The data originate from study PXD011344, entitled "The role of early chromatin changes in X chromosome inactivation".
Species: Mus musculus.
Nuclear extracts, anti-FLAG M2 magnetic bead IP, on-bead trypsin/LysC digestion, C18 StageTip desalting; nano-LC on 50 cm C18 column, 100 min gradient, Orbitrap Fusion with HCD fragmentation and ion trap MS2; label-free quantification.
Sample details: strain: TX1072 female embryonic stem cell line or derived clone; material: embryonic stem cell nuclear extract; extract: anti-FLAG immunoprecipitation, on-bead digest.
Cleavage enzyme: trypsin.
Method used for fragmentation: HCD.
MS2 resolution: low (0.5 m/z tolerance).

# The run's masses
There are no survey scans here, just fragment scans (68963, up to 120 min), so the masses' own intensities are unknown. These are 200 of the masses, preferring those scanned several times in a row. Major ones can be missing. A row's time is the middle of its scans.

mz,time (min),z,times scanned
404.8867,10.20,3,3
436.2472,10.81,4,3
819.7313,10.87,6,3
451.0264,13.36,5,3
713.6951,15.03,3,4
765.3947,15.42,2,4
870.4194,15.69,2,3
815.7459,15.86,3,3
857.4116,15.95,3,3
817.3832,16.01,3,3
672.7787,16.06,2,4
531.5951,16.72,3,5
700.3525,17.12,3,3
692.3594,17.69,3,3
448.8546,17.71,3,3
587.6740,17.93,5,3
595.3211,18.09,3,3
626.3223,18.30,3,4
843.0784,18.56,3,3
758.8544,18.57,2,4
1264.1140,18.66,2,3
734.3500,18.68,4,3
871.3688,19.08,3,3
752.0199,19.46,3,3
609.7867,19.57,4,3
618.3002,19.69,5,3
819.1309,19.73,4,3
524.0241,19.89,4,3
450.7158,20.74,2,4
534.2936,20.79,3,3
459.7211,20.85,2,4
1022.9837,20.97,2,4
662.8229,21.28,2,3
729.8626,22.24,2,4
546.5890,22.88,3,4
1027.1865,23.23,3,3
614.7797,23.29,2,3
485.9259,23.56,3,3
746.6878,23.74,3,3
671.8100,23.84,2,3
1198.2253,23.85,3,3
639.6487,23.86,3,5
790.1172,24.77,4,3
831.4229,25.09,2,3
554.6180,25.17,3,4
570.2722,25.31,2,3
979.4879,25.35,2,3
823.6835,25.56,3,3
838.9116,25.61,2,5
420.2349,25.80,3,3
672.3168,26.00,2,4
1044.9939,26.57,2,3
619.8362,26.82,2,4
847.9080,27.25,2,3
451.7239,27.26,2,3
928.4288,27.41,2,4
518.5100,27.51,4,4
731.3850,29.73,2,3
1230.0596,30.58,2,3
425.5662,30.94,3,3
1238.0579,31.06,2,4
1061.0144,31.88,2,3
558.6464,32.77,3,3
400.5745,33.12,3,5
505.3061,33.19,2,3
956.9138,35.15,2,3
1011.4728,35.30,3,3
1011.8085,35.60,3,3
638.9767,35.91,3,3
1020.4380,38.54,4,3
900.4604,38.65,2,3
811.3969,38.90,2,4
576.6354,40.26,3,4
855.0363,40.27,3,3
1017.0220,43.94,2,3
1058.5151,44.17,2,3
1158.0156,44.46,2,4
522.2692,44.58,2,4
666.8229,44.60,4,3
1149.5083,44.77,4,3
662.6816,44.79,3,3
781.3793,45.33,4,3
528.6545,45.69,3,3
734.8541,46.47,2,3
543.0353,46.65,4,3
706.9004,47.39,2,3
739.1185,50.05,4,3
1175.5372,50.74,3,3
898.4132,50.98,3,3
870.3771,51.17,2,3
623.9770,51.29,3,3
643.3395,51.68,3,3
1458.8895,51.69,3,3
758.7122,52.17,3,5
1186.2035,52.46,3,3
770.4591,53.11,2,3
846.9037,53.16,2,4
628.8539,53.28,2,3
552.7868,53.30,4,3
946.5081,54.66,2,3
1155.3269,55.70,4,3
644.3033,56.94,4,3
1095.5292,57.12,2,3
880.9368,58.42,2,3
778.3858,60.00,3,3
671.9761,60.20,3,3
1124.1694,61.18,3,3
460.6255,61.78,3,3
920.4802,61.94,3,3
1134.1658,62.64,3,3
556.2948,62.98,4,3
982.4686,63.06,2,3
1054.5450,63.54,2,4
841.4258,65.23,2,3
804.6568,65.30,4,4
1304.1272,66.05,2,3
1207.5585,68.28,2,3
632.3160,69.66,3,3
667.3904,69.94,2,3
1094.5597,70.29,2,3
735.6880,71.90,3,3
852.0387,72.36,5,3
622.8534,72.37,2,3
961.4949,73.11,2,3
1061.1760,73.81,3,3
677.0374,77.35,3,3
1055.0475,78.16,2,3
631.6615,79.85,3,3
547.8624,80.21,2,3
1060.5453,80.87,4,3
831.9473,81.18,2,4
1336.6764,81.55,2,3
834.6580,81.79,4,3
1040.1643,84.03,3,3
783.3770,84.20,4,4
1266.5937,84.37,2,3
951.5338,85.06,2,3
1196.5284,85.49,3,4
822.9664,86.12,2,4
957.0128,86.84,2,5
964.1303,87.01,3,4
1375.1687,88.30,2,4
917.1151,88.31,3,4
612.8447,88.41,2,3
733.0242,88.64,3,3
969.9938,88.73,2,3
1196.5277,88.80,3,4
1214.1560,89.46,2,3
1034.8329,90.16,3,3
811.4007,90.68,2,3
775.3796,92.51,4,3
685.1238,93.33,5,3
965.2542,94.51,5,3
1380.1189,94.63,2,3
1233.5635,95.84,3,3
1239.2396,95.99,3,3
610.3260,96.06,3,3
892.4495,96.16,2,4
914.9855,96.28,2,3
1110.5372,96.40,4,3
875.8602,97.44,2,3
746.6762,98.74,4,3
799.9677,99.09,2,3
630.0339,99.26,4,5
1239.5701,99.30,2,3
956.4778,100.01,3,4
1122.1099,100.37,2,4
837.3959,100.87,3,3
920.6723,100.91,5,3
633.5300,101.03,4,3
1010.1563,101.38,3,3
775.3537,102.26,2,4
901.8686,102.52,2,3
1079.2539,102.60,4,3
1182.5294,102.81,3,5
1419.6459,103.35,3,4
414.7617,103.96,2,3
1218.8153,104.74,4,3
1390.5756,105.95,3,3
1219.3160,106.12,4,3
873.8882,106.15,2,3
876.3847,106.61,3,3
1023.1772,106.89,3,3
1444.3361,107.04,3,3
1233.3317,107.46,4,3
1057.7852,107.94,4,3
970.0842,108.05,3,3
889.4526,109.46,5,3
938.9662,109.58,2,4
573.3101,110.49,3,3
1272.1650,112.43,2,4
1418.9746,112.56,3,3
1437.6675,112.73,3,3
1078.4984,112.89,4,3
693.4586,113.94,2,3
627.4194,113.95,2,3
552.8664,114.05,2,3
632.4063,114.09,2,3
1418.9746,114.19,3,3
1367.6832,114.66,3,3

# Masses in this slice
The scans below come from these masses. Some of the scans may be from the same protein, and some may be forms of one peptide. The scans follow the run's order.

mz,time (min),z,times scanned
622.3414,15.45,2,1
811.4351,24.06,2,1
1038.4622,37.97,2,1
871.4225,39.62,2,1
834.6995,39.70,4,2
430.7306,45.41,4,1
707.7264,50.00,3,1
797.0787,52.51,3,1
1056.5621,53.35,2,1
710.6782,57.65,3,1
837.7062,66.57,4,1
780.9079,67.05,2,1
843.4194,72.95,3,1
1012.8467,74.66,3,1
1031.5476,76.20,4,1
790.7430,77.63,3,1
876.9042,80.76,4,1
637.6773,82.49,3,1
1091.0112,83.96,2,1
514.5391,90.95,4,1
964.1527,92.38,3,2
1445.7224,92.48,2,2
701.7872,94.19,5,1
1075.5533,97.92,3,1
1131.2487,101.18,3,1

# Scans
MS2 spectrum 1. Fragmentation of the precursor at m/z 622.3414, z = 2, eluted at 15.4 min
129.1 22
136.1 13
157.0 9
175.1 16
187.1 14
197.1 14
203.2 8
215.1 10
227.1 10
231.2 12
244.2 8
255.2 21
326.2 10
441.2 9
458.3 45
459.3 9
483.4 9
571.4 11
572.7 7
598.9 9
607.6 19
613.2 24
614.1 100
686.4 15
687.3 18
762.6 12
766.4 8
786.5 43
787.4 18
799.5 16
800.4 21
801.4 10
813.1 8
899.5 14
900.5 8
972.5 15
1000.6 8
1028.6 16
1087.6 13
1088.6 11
Leading candidate: RSVDISLGGSPR 99%
Fragment annotation:
129.1 → a1
157.0 → y1-H2O
175.1 → y1
227.1 → b2-NH3
244.2 → b2
255.2 → y2-NH3
326.2 → b3-NH3
441.2 → b4-NH3
458.3 → b4
459.3 → b4 M+1
571.4 → b5
613.2 → precursor-H2O^2+
786.5 → y8
787.4 → y8 M+1
972.5 → b10
1000.6 → y10
1087.6 → y11
1088.6 → y11 M+1

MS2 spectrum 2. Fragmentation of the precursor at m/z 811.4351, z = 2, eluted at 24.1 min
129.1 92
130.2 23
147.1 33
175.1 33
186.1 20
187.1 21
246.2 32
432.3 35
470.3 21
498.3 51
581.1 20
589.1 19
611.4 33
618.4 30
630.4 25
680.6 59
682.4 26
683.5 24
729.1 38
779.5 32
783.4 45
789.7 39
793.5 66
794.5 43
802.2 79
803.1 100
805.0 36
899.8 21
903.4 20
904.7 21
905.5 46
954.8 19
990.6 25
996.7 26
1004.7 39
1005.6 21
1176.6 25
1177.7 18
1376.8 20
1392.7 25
Leading candidate: KTSEGDVSVTSVSVVK 99%
Fragment annotation:
129.1 → y1-H2O
147.1 → y1
246.2 → y2
432.3 → y4
589.1 → y12^2+
618.4 → y6
630.4 → b13-H2O^2+
802.2 → precursor-H2O^2+
903.4 → b9
905.5 → y9
1004.7 → y10
1005.6 → y10 M+1
1176.6 → y12
1177.7 → y12 M+1
1376.8 → b14
1392.7 → y14

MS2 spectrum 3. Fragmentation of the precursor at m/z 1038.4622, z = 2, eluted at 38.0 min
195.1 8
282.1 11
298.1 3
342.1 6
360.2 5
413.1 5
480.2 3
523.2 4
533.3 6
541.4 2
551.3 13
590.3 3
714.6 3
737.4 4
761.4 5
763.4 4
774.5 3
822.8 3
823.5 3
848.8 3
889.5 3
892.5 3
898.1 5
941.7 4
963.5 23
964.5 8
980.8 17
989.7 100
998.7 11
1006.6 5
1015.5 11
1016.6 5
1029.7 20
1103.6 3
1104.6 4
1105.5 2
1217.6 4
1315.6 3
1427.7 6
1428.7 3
Leading candidate: HGSPTAPIGAGS(+79.97)PEFTEQGR 98%
Fragment annotation:
195.1 → b2
282.1 → b3
342.1 → y3-H2O
360.2 → y3
480.2 → b5
523.2 → a6
533.3 → b6-H2O
551.3 → b6
590.3 → y5
737.4 → y6
761.4 → b8
763.4 → y14^2+
889.5 → b10
892.5 → y18-H3PO4^2+
898.1 → y17^2+
963.5 → y8
964.5 → y8 M+1
989.7 → precursor-H3PO4^2+
1015.5 → b12-H3PO4
1016.6 → b12-H3PO4 M+1
1029.7 → precursor-H2O^2+
1217.6 → y12-H3PO4
1315.6 → y12
1427.7 → y14-H3PO4

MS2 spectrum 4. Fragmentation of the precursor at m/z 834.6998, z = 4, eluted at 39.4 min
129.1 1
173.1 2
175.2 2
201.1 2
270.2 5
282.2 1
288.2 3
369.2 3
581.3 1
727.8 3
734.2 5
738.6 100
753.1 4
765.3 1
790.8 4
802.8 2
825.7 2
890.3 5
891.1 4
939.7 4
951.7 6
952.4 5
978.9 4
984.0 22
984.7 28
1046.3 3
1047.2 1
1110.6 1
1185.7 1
Leading candidate: SISVPPSPSDIPPPGPPRPFPPRRPHTPAER 90%
Fragment annotation:
173.1 → a2
175.2 → y1
201.1 → b2
270.2 → b3-H2O
288.2 → b3
369.2 → b4-H2O
581.3 → b6
790.8 → y21^3+
951.7 → y26^3+
984.0 → y27^3+

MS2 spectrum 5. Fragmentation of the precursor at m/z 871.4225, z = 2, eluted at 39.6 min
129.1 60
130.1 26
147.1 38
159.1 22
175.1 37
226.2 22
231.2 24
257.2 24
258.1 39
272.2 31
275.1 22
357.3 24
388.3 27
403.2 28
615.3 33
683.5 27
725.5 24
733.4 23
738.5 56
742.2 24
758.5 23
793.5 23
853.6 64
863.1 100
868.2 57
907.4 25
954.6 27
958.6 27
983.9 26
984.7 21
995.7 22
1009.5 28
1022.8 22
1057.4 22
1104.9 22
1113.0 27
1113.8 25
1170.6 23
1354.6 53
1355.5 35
Leading candidate: NFESRVEFTEDLQK 90%
Fragment annotation:
129.1 → y1-H2O
147.1 → y1
257.2 → y2-H2O
258.1 → y2-NH3
275.1 → y2
388.3 → y3
615.3 → y5-NH3
733.4 → y6 or b6
1009.5 → y8 or b8
1354.6 → b11
1355.5 → b11 M+1

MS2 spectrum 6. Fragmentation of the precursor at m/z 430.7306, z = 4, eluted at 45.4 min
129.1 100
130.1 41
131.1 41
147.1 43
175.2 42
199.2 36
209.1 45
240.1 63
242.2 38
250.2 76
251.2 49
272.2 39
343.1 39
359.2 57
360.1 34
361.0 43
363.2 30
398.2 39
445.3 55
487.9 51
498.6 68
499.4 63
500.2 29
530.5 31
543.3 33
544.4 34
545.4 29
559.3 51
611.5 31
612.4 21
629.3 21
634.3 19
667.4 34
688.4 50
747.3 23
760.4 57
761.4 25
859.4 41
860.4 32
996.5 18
Leading candidate: IQQQLIHVMEHICK 99%
Fragment annotation:
147.1 → y1
242.2 → b2
250.2 → y2
363.2 → y3
498.6 → y8^2+
500.2 → y4
629.3 → y5
760.4 → y6
761.4 → y6 M+1
859.4 → y7
996.5 → y8

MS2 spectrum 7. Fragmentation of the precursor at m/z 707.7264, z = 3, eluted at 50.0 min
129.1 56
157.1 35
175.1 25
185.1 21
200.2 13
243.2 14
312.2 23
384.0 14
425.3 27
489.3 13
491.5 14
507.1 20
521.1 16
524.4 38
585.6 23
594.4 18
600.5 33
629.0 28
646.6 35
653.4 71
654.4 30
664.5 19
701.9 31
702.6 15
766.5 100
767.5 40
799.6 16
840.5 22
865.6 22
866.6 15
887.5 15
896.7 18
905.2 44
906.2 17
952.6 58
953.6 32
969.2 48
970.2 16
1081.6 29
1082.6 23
Leading candidate: ALKENKDQLESVLEVLHR 99%
Fragment annotation:
175.1 → y1
185.1 → b2
312.2 → y2
384.0 → y6^2+
425.3 → y3
521.1 → b9^2+
524.4 → y4
585.6 → b10^2+
629.0 → b11^2+
646.6 → y16^3+
653.4 → y5
654.4 → y5 M+1
701.9 → precursor-H2O^3+
766.5 → y6
767.5 → y6 M+1
799.6 → b14^2+
865.6 → y7
866.6 → y7 M+1
896.7 → b16-H2O^2+ or y15-NH3^2+
905.2 → y15^2+
952.6 → y8
953.6 → y8 M+1
969.2 → y16^2+
1081.6 → y9
1082.6 → y9 M+1

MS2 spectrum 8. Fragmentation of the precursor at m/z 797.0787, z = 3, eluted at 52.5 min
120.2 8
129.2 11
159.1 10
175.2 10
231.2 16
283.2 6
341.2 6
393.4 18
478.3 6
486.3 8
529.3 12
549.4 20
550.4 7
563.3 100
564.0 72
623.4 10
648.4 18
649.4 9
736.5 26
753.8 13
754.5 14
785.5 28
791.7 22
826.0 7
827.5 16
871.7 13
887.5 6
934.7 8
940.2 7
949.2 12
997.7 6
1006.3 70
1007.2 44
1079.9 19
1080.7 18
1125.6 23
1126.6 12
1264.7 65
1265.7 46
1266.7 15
Leading candidate: GRPALQLPGQMDPGWHVSSVTR 90%
Fragment annotation:
159.1 → imm. W
175.2 → y1
283.2 → a3
393.4 → y7^2+
478.3 → b5-NH3
486.3 → y8^2+
549.4 → y5
550.4 → y5 M+1
563.3 → y10^2+
623.4 → b6
648.4 → y6
649.4 → y6 M+1
736.5 → b7
785.5 → y7
827.5 → y15^2+
871.7 → b16^2+
1125.6 → y10
1126.6 → y10 M+1
1264.7 → b12
1265.7 → b12 M+1

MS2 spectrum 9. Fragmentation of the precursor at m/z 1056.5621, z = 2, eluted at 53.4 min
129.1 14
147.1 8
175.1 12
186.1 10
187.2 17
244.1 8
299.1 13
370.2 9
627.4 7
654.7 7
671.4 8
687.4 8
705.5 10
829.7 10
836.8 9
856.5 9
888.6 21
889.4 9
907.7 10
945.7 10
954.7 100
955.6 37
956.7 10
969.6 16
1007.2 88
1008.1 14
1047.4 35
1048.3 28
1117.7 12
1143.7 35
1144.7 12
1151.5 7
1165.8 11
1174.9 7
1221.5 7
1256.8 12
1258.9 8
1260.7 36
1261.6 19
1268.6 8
Leading candidate: NAIAKENDIPLEVSTAELGK 99%
Fragment annotation:
129.1 → y1-H2O
147.1 → y1
186.1 → b2
187.2 → y2-NH3
299.1 → b3
370.2 → b4
627.4 → b6
687.4 → y7-H2O
705.5 → y7
856.5 → b8
907.7 → y17^2+
969.6 → b9
1047.4 → precursor-H2O^2+
1143.7 → y11
1144.7 → y11 M+1
1256.8 → y12

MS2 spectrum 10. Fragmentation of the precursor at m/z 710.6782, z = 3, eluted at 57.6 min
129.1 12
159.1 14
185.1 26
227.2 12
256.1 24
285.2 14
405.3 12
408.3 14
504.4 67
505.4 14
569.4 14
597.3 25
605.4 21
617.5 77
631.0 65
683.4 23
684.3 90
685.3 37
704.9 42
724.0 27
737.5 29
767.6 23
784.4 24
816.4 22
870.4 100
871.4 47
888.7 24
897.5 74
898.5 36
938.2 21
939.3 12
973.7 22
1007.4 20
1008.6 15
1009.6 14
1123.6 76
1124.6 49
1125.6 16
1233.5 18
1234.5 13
Leading candidate: (+42.01)-AAAVGRDTLPEHWSYGVCR 99%
Fragment annotation:
159.1 → imm. W
185.1 → b2
256.1 → b3
285.2 → b6^2+
504.4 → y8^2+
597.3 → y5
617.5 → y10^2+
631.0 → b12^2+
683.4 → b7
684.3 → y6
685.3 → y6 M+1
704.9 → precursor-H2O^3+
724.0 → b13^2+
767.6 → b14^2+
784.4 → b8
870.4 → y7
871.4 → y7 M+1
888.7 → y15^2+
897.5 → b9
898.5 → b9 M+1
938.2 → y16^2+
973.7 → y17^2+
1007.4 → y8
1008.6 → y8 M+1
1123.6 → b11
1124.6 → b11 M+1
1233.5 → y10
1234.5 → y10 M+1

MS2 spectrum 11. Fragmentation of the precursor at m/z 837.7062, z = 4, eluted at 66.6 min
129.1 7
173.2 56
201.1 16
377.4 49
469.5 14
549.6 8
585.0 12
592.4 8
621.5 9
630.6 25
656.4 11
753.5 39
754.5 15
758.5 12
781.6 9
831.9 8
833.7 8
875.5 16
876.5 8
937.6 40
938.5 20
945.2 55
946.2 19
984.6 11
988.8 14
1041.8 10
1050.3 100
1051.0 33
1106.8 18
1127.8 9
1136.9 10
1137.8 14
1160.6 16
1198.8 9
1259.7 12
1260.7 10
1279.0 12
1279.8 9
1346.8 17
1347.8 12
Leading candidate: TVPLFPHPSVPSLSPTESKPALQPSPPTSPVR 90%
Fragment annotation:
173.2 → a2
201.1 → b2
377.4 → y7^2+
469.5 → y9^2+
621.5 → b12-H2O^2+
630.6 → b12^2+ or y18^3+
656.4 → y6
753.5 → y7
754.5 → y7 M+1
758.5 → y22^3+
781.6 → y15^2+
937.6 → y9
938.5 → y9 M+1
945.2 → y18^2+
988.8 → y19^2+
1050.3 → b20^2+
1136.9 → y22^2+
1160.6 → y11-H2O
1259.7 → b12
1260.7 → b12 M+1
1279.0 → y25^2+
1346.8 → y13
1347.8 → y13 M+1

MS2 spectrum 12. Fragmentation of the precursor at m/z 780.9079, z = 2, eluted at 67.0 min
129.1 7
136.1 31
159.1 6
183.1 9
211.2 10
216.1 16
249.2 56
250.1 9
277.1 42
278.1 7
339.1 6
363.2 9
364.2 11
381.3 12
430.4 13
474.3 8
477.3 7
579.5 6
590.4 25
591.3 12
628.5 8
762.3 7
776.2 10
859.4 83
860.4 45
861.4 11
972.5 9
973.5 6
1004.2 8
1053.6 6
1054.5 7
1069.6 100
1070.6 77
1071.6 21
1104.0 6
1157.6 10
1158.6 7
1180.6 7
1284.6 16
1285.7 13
Leading candidate: YLSQPLPGDLGSWK 99%
Fragment annotation:
129.1 → y1-H2O
159.1 → imm. W
249.2 → a2
277.1 → b2
364.2 → b3
430.4 → y8^2+
474.3 → b4-H2O
477.3 → y4
590.4 → y5
591.3 → y5 M+1
762.3 → y7
859.4 → y8
860.4 → y8 M+1
972.5 → y9
973.5 → y9 M+1
1069.6 → y10
1070.6 → y10 M+1
1180.6 → y11-NH3
1284.6 → y12
1285.7 → y12 M+1

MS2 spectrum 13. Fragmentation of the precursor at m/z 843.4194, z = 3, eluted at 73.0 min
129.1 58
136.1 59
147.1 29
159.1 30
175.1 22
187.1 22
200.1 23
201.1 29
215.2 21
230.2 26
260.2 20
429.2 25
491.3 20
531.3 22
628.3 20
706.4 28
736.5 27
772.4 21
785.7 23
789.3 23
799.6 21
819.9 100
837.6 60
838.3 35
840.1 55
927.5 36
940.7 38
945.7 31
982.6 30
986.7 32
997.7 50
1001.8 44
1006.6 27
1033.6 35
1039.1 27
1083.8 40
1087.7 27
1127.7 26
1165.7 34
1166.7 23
Leading candidate: QAYTANNSSQVQAAMKGFEEIIK 90%
Fragment annotation:
129.1 → y1-H2O
136.1 → imm. Y
147.1 → y1
187.1 → y3^2+
200.1 → b2
260.2 → y2
531.3 → y14^3+
837.6 → precursor-H2O^3+
840.1 → y15^2+
940.7 → y17^2+
997.7 → y18^2+
1083.8 → y20^2+
1165.7 → y10
1166.7 → y10 M+1

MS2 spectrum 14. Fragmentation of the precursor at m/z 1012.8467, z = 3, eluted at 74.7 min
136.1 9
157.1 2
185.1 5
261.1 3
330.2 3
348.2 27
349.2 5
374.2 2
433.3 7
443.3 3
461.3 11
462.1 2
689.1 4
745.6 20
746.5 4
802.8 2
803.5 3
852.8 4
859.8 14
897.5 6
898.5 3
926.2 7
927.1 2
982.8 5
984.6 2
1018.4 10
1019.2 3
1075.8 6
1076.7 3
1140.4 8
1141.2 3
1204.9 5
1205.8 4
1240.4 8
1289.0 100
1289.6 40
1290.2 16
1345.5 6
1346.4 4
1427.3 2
Leading candidate: SPYLPAEEDALFVDLPGGPRGQQAQPQR 99%
Fragment annotation:
136.1 → imm. Y
185.1 → b2
330.2 → b3-H2O
348.2 → b3
433.3 → a4
443.3 → b4-H2O
461.3 → b4
462.1 → b4 M+1
689.1 → y13^2+
745.6 → y14^2+
802.8 → y15^2+
852.8 → y16^2+
859.8 → y24^3+
926.2 → y17^2+
982.8 → y18^2+
1018.4 → y19^2+
1075.8 → y20^2+
1140.4 → y21^2+
1204.9 → y22^2+
1240.4 → y23^2+
1289.0 → y24^2+
1345.5 → y25^2+

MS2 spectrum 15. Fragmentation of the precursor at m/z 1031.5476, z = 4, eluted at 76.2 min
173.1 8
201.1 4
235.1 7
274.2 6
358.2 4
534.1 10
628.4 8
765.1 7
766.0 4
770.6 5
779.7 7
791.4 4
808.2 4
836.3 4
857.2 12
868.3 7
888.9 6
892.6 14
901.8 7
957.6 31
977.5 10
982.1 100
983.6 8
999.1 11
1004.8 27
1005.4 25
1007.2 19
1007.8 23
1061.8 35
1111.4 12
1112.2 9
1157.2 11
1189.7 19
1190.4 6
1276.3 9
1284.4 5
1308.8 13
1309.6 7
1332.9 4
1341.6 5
Relative to scan 11, this peptide measures about 775.37 Da heavier. Shared peaks include that scan's b2. Shifted by that mass, divided by the ion's charge: scan 11's y7^2+ to 765.1 (y13^2+ here), y9^2+ to 857.2 (y15^2+ here), y18^2+ to 1332.9 (y24^2+ here).
Leading candidate: TVPLFPHPSVPSLSPTESKPALQPSPPTS(+79.97)PVRTPLEVR 55%; alternatively TVPLFPHPSVPSLSPTESKPALQPS(+79.97)PPTSPVRTPLEVR 15%; alternatively TVPLFPHPSVPSLSPTESKPALQPSPPTSPVRT(+79.97)PLEVR 10%; alternatively TVPLFPHPSVPSLSPTESKPALQPSPPT(+79.97)SPVRTPLEVR 5%
Fragment annotation (best match):
173.1 → a2
201.1 → b2
274.2 → y2
534.1 → y9^2+
765.1 → y13^2+
857.2 → y15^2+
888.9 → y24^3+
977.5 → y17^2+
1007.2 → precursor-H3PO4^4+
1061.8 → y19^2+
1111.4 → y31^3+
1157.2 → y32^3+
1189.7 → y33^3+
1276.3 → y35^3+
1308.8 → y36^3+ or y37-H3PO4^3+
1332.9 → y24^2+
1341.6 → y37^3+

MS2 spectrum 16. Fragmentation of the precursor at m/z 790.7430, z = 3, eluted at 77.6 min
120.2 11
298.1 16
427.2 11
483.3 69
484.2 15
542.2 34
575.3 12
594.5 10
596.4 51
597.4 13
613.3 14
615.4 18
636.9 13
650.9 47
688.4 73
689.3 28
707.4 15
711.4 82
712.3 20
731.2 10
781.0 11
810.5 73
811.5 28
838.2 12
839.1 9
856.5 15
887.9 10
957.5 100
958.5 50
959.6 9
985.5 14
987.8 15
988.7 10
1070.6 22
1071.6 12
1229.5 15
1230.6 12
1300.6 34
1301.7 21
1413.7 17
Leading candidate: ARSPYLPAEEDALFVDLPGGPR 99%
Fragment annotation:
120.2 → imm. F
298.1 → b3-NH3
483.3 → y5
484.2 → y5 M+1
575.3 → b5
596.4 → y6
597.4 → y6 M+1
615.4 → b11^2+
650.9 → b12^2+
688.4 → b6
689.3 → b6 M+1
707.4 → b13^2+
711.4 → y7
712.3 → y7 M+1
781.0 → b14^2+
810.5 → y8
811.5 → y8 M+1
856.5 → b8
887.9 → b16^2+
957.5 → y9
958.5 → y9 M+1
985.5 → b9
1070.6 → y10
1071.6 → y10 M+1
1229.5 → b11
1230.6 → b11 M+1
1300.6 → b12
1301.7 → b12 M+1
1413.7 → b13

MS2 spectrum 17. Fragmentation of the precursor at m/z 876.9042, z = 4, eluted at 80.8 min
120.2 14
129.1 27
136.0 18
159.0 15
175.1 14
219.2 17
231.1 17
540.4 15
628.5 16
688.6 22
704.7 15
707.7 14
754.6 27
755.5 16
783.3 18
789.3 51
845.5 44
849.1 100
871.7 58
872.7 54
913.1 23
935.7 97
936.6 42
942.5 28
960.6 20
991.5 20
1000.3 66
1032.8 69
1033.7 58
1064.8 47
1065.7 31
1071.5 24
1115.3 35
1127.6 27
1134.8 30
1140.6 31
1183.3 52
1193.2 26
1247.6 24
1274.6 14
Leading candidate: SDLPRGWEEGFTEEGASFFIDHNQQTTTFR at M+2 85%; alternatively other 15%
Fragment annotation:
120.2 → imm. F
159.0 → imm. W
175.1 → y1
688.6 → b12^2+
754.6 → y12^2+
935.7 → y16^2+
991.5 → y17-NH3^2+ or y17-H2O^2+
1000.3 → y17^2+
1064.8 → y18^2+
1115.3 → y19^2+
1127.6 → b10
1247.6 → y10
1274.6 → b11

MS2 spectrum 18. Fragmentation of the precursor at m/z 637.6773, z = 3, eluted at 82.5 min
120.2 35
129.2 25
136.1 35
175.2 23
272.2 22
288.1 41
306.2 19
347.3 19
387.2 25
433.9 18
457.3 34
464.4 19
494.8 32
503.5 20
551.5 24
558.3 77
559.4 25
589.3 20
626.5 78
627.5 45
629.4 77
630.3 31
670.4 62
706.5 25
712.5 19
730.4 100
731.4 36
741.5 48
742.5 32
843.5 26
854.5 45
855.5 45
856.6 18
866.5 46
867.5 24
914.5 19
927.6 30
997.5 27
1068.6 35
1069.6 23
Leading candidate: (-17.03)-QKFPSVPVMALTATANPR 99%
Fragment annotation:
120.2 → imm. F
175.2 → y1
272.2 → y2
387.2 → b3
433.9 → b8^2+
457.3 → y4
558.3 → y5
559.4 → y5 M+1
629.4 → y6
630.3 → y6 M+1
670.4 → b6
712.5 → y7-H2O
730.4 → y7
731.4 → y7 M+1
843.5 → y8
866.5 → b8
867.5 → b8 M+1
914.5 → y9
997.5 → b9
1068.6 → b10
1069.6 → b10 M+1

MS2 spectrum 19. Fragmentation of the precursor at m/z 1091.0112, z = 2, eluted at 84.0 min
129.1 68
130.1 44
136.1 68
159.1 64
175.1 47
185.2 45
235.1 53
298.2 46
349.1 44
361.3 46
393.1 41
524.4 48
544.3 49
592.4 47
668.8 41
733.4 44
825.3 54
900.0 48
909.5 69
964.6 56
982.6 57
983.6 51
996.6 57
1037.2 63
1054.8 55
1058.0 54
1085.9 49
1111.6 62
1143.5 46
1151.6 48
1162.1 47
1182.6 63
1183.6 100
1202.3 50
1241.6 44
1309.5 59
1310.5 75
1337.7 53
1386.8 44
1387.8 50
Leading candidate: SFNYTGDSQAQELCLYLTK 90%
Fragment annotation:
129.1 → y1-H2O
136.1 → imm. Y
235.1 → b2
349.1 → b3
361.3 → y3
524.4 → y4
982.6 → y8
1309.5 → y11

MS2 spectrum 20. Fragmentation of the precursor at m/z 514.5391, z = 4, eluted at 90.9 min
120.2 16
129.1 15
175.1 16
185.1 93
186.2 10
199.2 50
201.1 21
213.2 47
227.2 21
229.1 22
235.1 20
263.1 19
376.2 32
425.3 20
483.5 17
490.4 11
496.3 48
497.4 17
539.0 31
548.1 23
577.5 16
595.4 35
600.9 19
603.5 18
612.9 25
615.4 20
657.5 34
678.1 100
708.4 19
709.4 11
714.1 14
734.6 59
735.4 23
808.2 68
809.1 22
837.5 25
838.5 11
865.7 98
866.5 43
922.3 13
Leading candidate: VLLDFLMEEKELVAHLR 99%
Fragment annotation:
120.2 → imm. F
175.1 → y1
185.1 → a2
213.2 → b2
425.3 → y3
483.5 → y8^2+
496.3 → y4
497.4 → y4 M+1
539.0 → y13^3+ or y9-H2O^2+
548.1 → y9^2+
577.5 → y14^3+ or y5-H2O
595.4 → y5
600.9 → b10-H2O^2+
603.5 → y10-H2O^2+
615.4 → y15^3+
678.1 → y11^2+
708.4 → y6
709.4 → y6 M+1
734.6 → y12^2+
808.2 → y13^2+
837.5 → y7
838.5 → y7 M+1
865.7 → y14^2+
922.3 → y15^2+

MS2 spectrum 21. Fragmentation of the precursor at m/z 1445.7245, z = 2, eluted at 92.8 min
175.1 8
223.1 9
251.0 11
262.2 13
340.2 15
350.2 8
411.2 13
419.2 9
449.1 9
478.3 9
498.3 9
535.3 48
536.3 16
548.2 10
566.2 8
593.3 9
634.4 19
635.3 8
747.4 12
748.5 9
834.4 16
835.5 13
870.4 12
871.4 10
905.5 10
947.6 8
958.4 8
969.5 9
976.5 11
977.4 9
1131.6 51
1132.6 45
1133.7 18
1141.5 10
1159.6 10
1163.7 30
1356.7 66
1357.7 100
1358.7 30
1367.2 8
Leading candidate: SYVSEPELASLSGDVPQPSLSLVGSESR 99%
Fragment annotation:
175.1 → y1
223.1 → a2
251.0 → b2
262.2 → y2
350.2 → b3
419.2 → b4-H2O
478.3 → y4
535.3 → y5
536.3 → y5 M+1
548.2 → b5-H2O
566.2 → b5
634.4 → y6
747.4 → y7
834.4 → y8
905.5 → b8
947.6 → y9
976.5 → b9
1131.6 → y11
1132.6 → y11 M+1
1159.6 → b11-NH3
1356.7 → y13

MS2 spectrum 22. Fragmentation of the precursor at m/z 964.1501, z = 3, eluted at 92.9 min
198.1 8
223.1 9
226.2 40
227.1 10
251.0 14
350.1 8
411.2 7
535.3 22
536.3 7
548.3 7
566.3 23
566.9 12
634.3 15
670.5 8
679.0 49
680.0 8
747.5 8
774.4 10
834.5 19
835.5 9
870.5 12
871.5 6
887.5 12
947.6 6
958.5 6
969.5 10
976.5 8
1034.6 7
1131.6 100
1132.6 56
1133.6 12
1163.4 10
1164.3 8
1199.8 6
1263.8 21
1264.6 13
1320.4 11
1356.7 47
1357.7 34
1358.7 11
The same neutral mass as scan 21, in a different charge state and at about the same time. Recurring here: scan 21's b9, y5, y6, y7, y8, y9, y11 and y13.
Leading candidate: SYVSEPELASLSGDVPQPSLSLVGSESR 99%
Fragment annotation:
223.1 → a2
251.0 → b2
350.1 → b3
535.3 → y5
536.3 → y5 M+1
548.3 → b5-H2O
566.3 → b5
634.3 → y6
679.0 → y13^2+
747.5 → y7
774.4 → b7-H2O
834.5 → y8
835.5 → y8 M+1
887.5 → b8-H2O
947.6 → y9
976.5 → b9
1034.6 → y10
1131.6 → y11
1132.6 → y11 M+1
1163.4 → y23^2+
1263.8 → b12
1264.6 → b12 M+1
1356.7 → y13
1357.7 → y13 M+1

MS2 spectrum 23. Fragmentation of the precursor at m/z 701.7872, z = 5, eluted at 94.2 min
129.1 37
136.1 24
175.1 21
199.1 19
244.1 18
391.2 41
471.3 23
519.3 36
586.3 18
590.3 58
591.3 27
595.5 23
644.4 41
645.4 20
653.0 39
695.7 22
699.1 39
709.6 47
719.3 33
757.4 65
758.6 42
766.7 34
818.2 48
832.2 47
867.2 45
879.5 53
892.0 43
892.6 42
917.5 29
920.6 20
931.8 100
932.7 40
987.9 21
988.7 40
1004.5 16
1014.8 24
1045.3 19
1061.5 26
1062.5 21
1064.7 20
Leading candidate: KGFTPLILAATAGHVGVVEILLDKGGDIEAQSER 99%
Fragment annotation:
175.1 → y1
391.2 → y3
471.3 → b9^2+
519.3 → y4
590.3 → y5
591.3 → y5 M+1
595.5 → y11^2+
644.4 → b6
645.4 → b6 M+1
653.0 → y12^2+
719.3 → y6
757.4 → b7
867.2 → b18^2+
879.5 → y26^3+
892.0 → b27^3+
931.8 → b19^2+
987.9 → b20^2+
1004.5 → y9
1014.8 → y19^2+
1061.5 → y10
1062.5 → y10 M+1

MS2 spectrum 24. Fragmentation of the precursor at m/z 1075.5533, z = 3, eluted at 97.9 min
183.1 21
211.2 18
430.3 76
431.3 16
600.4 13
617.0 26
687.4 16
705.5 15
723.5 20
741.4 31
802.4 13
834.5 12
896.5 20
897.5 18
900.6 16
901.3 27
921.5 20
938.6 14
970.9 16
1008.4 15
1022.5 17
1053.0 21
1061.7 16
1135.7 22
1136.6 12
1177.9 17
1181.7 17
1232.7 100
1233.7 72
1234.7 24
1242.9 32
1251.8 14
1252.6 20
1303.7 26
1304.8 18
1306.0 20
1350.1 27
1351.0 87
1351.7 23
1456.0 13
Leading candidate: VSTSPVGLPSIDPSGNSPSAAAPLTSFSGIPGTR 90%
Fragment annotation:
430.3 → y4
431.3 → y4 M+1
600.4 → y6
617.0 → y12^2+
687.4 → y7
723.5 → b8-H2O or y15^2+
741.4 → b8
834.5 → y8
921.5 → y9
1022.5 → y10
1135.7 → y11
1136.6 → y11 M+1
1232.7 → y12
1233.7 → y12 M+1
1242.9 → y26^2+
1303.7 → y13
1304.8 → y13 M+1

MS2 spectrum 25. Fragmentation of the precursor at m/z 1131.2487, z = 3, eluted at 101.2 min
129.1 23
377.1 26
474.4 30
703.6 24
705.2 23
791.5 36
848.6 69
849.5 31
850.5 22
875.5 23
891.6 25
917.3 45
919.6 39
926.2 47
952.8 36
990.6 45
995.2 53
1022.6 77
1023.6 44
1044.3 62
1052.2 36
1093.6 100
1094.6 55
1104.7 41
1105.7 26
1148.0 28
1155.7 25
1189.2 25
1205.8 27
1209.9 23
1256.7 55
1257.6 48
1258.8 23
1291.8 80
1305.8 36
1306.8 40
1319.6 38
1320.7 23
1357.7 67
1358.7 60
Leading candidate: LLLLHDADVNSQSATGNTALTYACAGGFIDIVK 99%
Fragment annotation:
129.1 → y1-H2O
474.4 → y4
791.5 → y7
848.6 → y8
849.5 → y8 M+1
875.5 → b17^2+
891.6 → b8
919.6 → y9
926.2 → b18^2+
952.8 → b19-H2O^2+
990.6 → b9
1022.6 → y10
1023.6 → y10 M+1
1093.6 → y11
1094.6 → y11 M+1
1104.7 → b10
1105.7 → b10 M+1
1256.7 → y12
1257.6 → y12 M+1
1319.6 → b12
1320.7 → b12 M+1
1357.7 → y13
1358.7 → y13 M+1

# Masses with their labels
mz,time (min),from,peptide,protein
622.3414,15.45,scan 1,RSVDISLGGSPR,Plekha7
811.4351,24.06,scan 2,KTSEGDVSVTSVSVVK,Blm
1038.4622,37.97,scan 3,HGSPTAPIGAGS(+79.97)PEFTEQGR,Plekha7
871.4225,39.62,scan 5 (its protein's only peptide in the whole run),NFESRVEFTEDLQK,Uri1 (rests on one peptide)
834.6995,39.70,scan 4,SISVPPSPSDIPPPGPPRPFPPRRPHTPAER,Plekha7
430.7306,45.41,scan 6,IQQQLIHVMEHICK,Blm
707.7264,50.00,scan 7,ALKENKDQLESVLEVLHR,Plekha7
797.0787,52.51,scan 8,GRPALQLPGQMDPGWHVSSVTR,Cdkl5
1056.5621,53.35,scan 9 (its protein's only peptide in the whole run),NAIAKENDIPLEVSTAELGK,Fgd4 (rests on one peptide)
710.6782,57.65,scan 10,(+42.01)-AAAVGRDTLPEHWSYGVCR,Plekha7
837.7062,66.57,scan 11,TVPLFPHPSVPSLSPTESKPALQPSPPTSPVR,Plekha7
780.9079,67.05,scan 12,YLSQPLPGDLGSWK,a variant or close relative of Plekha7
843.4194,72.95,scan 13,QAYTANNSSQVQAAMKGFEEIIK,Tomm70
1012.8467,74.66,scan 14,SPYLPAEEDALFVDLPGGPRGQQAQPQR,Plekha7
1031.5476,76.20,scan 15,TVPLFPHPSVPSLSPTESKPALQPSPPTS(+79.97)PVRTPLEVR (site uncertain),Plekha7
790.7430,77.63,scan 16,ARSPYLPAEEDALFVDLPGGPR,Plekha7
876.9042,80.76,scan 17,SDLPRGWEEGFTEEGASFFIDHNQQTTTFR at M+2,Plekha7
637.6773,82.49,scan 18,(-17.03)-QKFPSVPVMALTATANPR,Blm
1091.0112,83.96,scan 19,SFNYTGDSQAQELCLYLTK,Tubgcp2
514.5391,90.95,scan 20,VLLDFLMEEKELVAHLR,Tubgcp2
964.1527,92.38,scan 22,SYVSEPELASLSGDVPQPSLSLVGSESR,Plekha7
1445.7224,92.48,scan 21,SYVSEPELASLSGDVPQPSLSLVGSESR,Plekha7
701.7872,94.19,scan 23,KGFTPLILAATAGHVGVVEILLDKGGDIEAQSER,Ankhd1
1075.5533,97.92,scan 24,VSTSPVGLPSIDPSGNSPSAAAPLTSFSGIPGTR,Ankhd1
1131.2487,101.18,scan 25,LLLLHDADVNSQSATGNTALTYACAGGFIDIVK,Ankhd1

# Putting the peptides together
- Scans 1, 3, 4, 7, 10, 11, 12, 14, 15, 16, 17, 21 and 22: 12 peptides of Pleckstrin homology domain-containing family A member 7 (Plekha7, Q3UIL6) or of its close relatives.
- Scans 2, 6 and 18: 3 peptides of RecQ-like DNA helicase BLM (Blm, O88700). These scans cover residues 40-55, 373-386 and 827-844 of its 1416 residues.
- Scans 19 and 20: 2 peptides of Gamma-tubulin complex component 2 (Tubgcp2, Q921G8). These scans cover residues 363-381 and 498-514 of its 905 residues.
- Scans 23, 24 and 25: 3 peptides of Ankyrin repeat and KH domain containing 1 (Ankhd1, E9PUR0). These scans cover residues 293-325, 1090-1123 and 2276-2309 of its 2548 residues.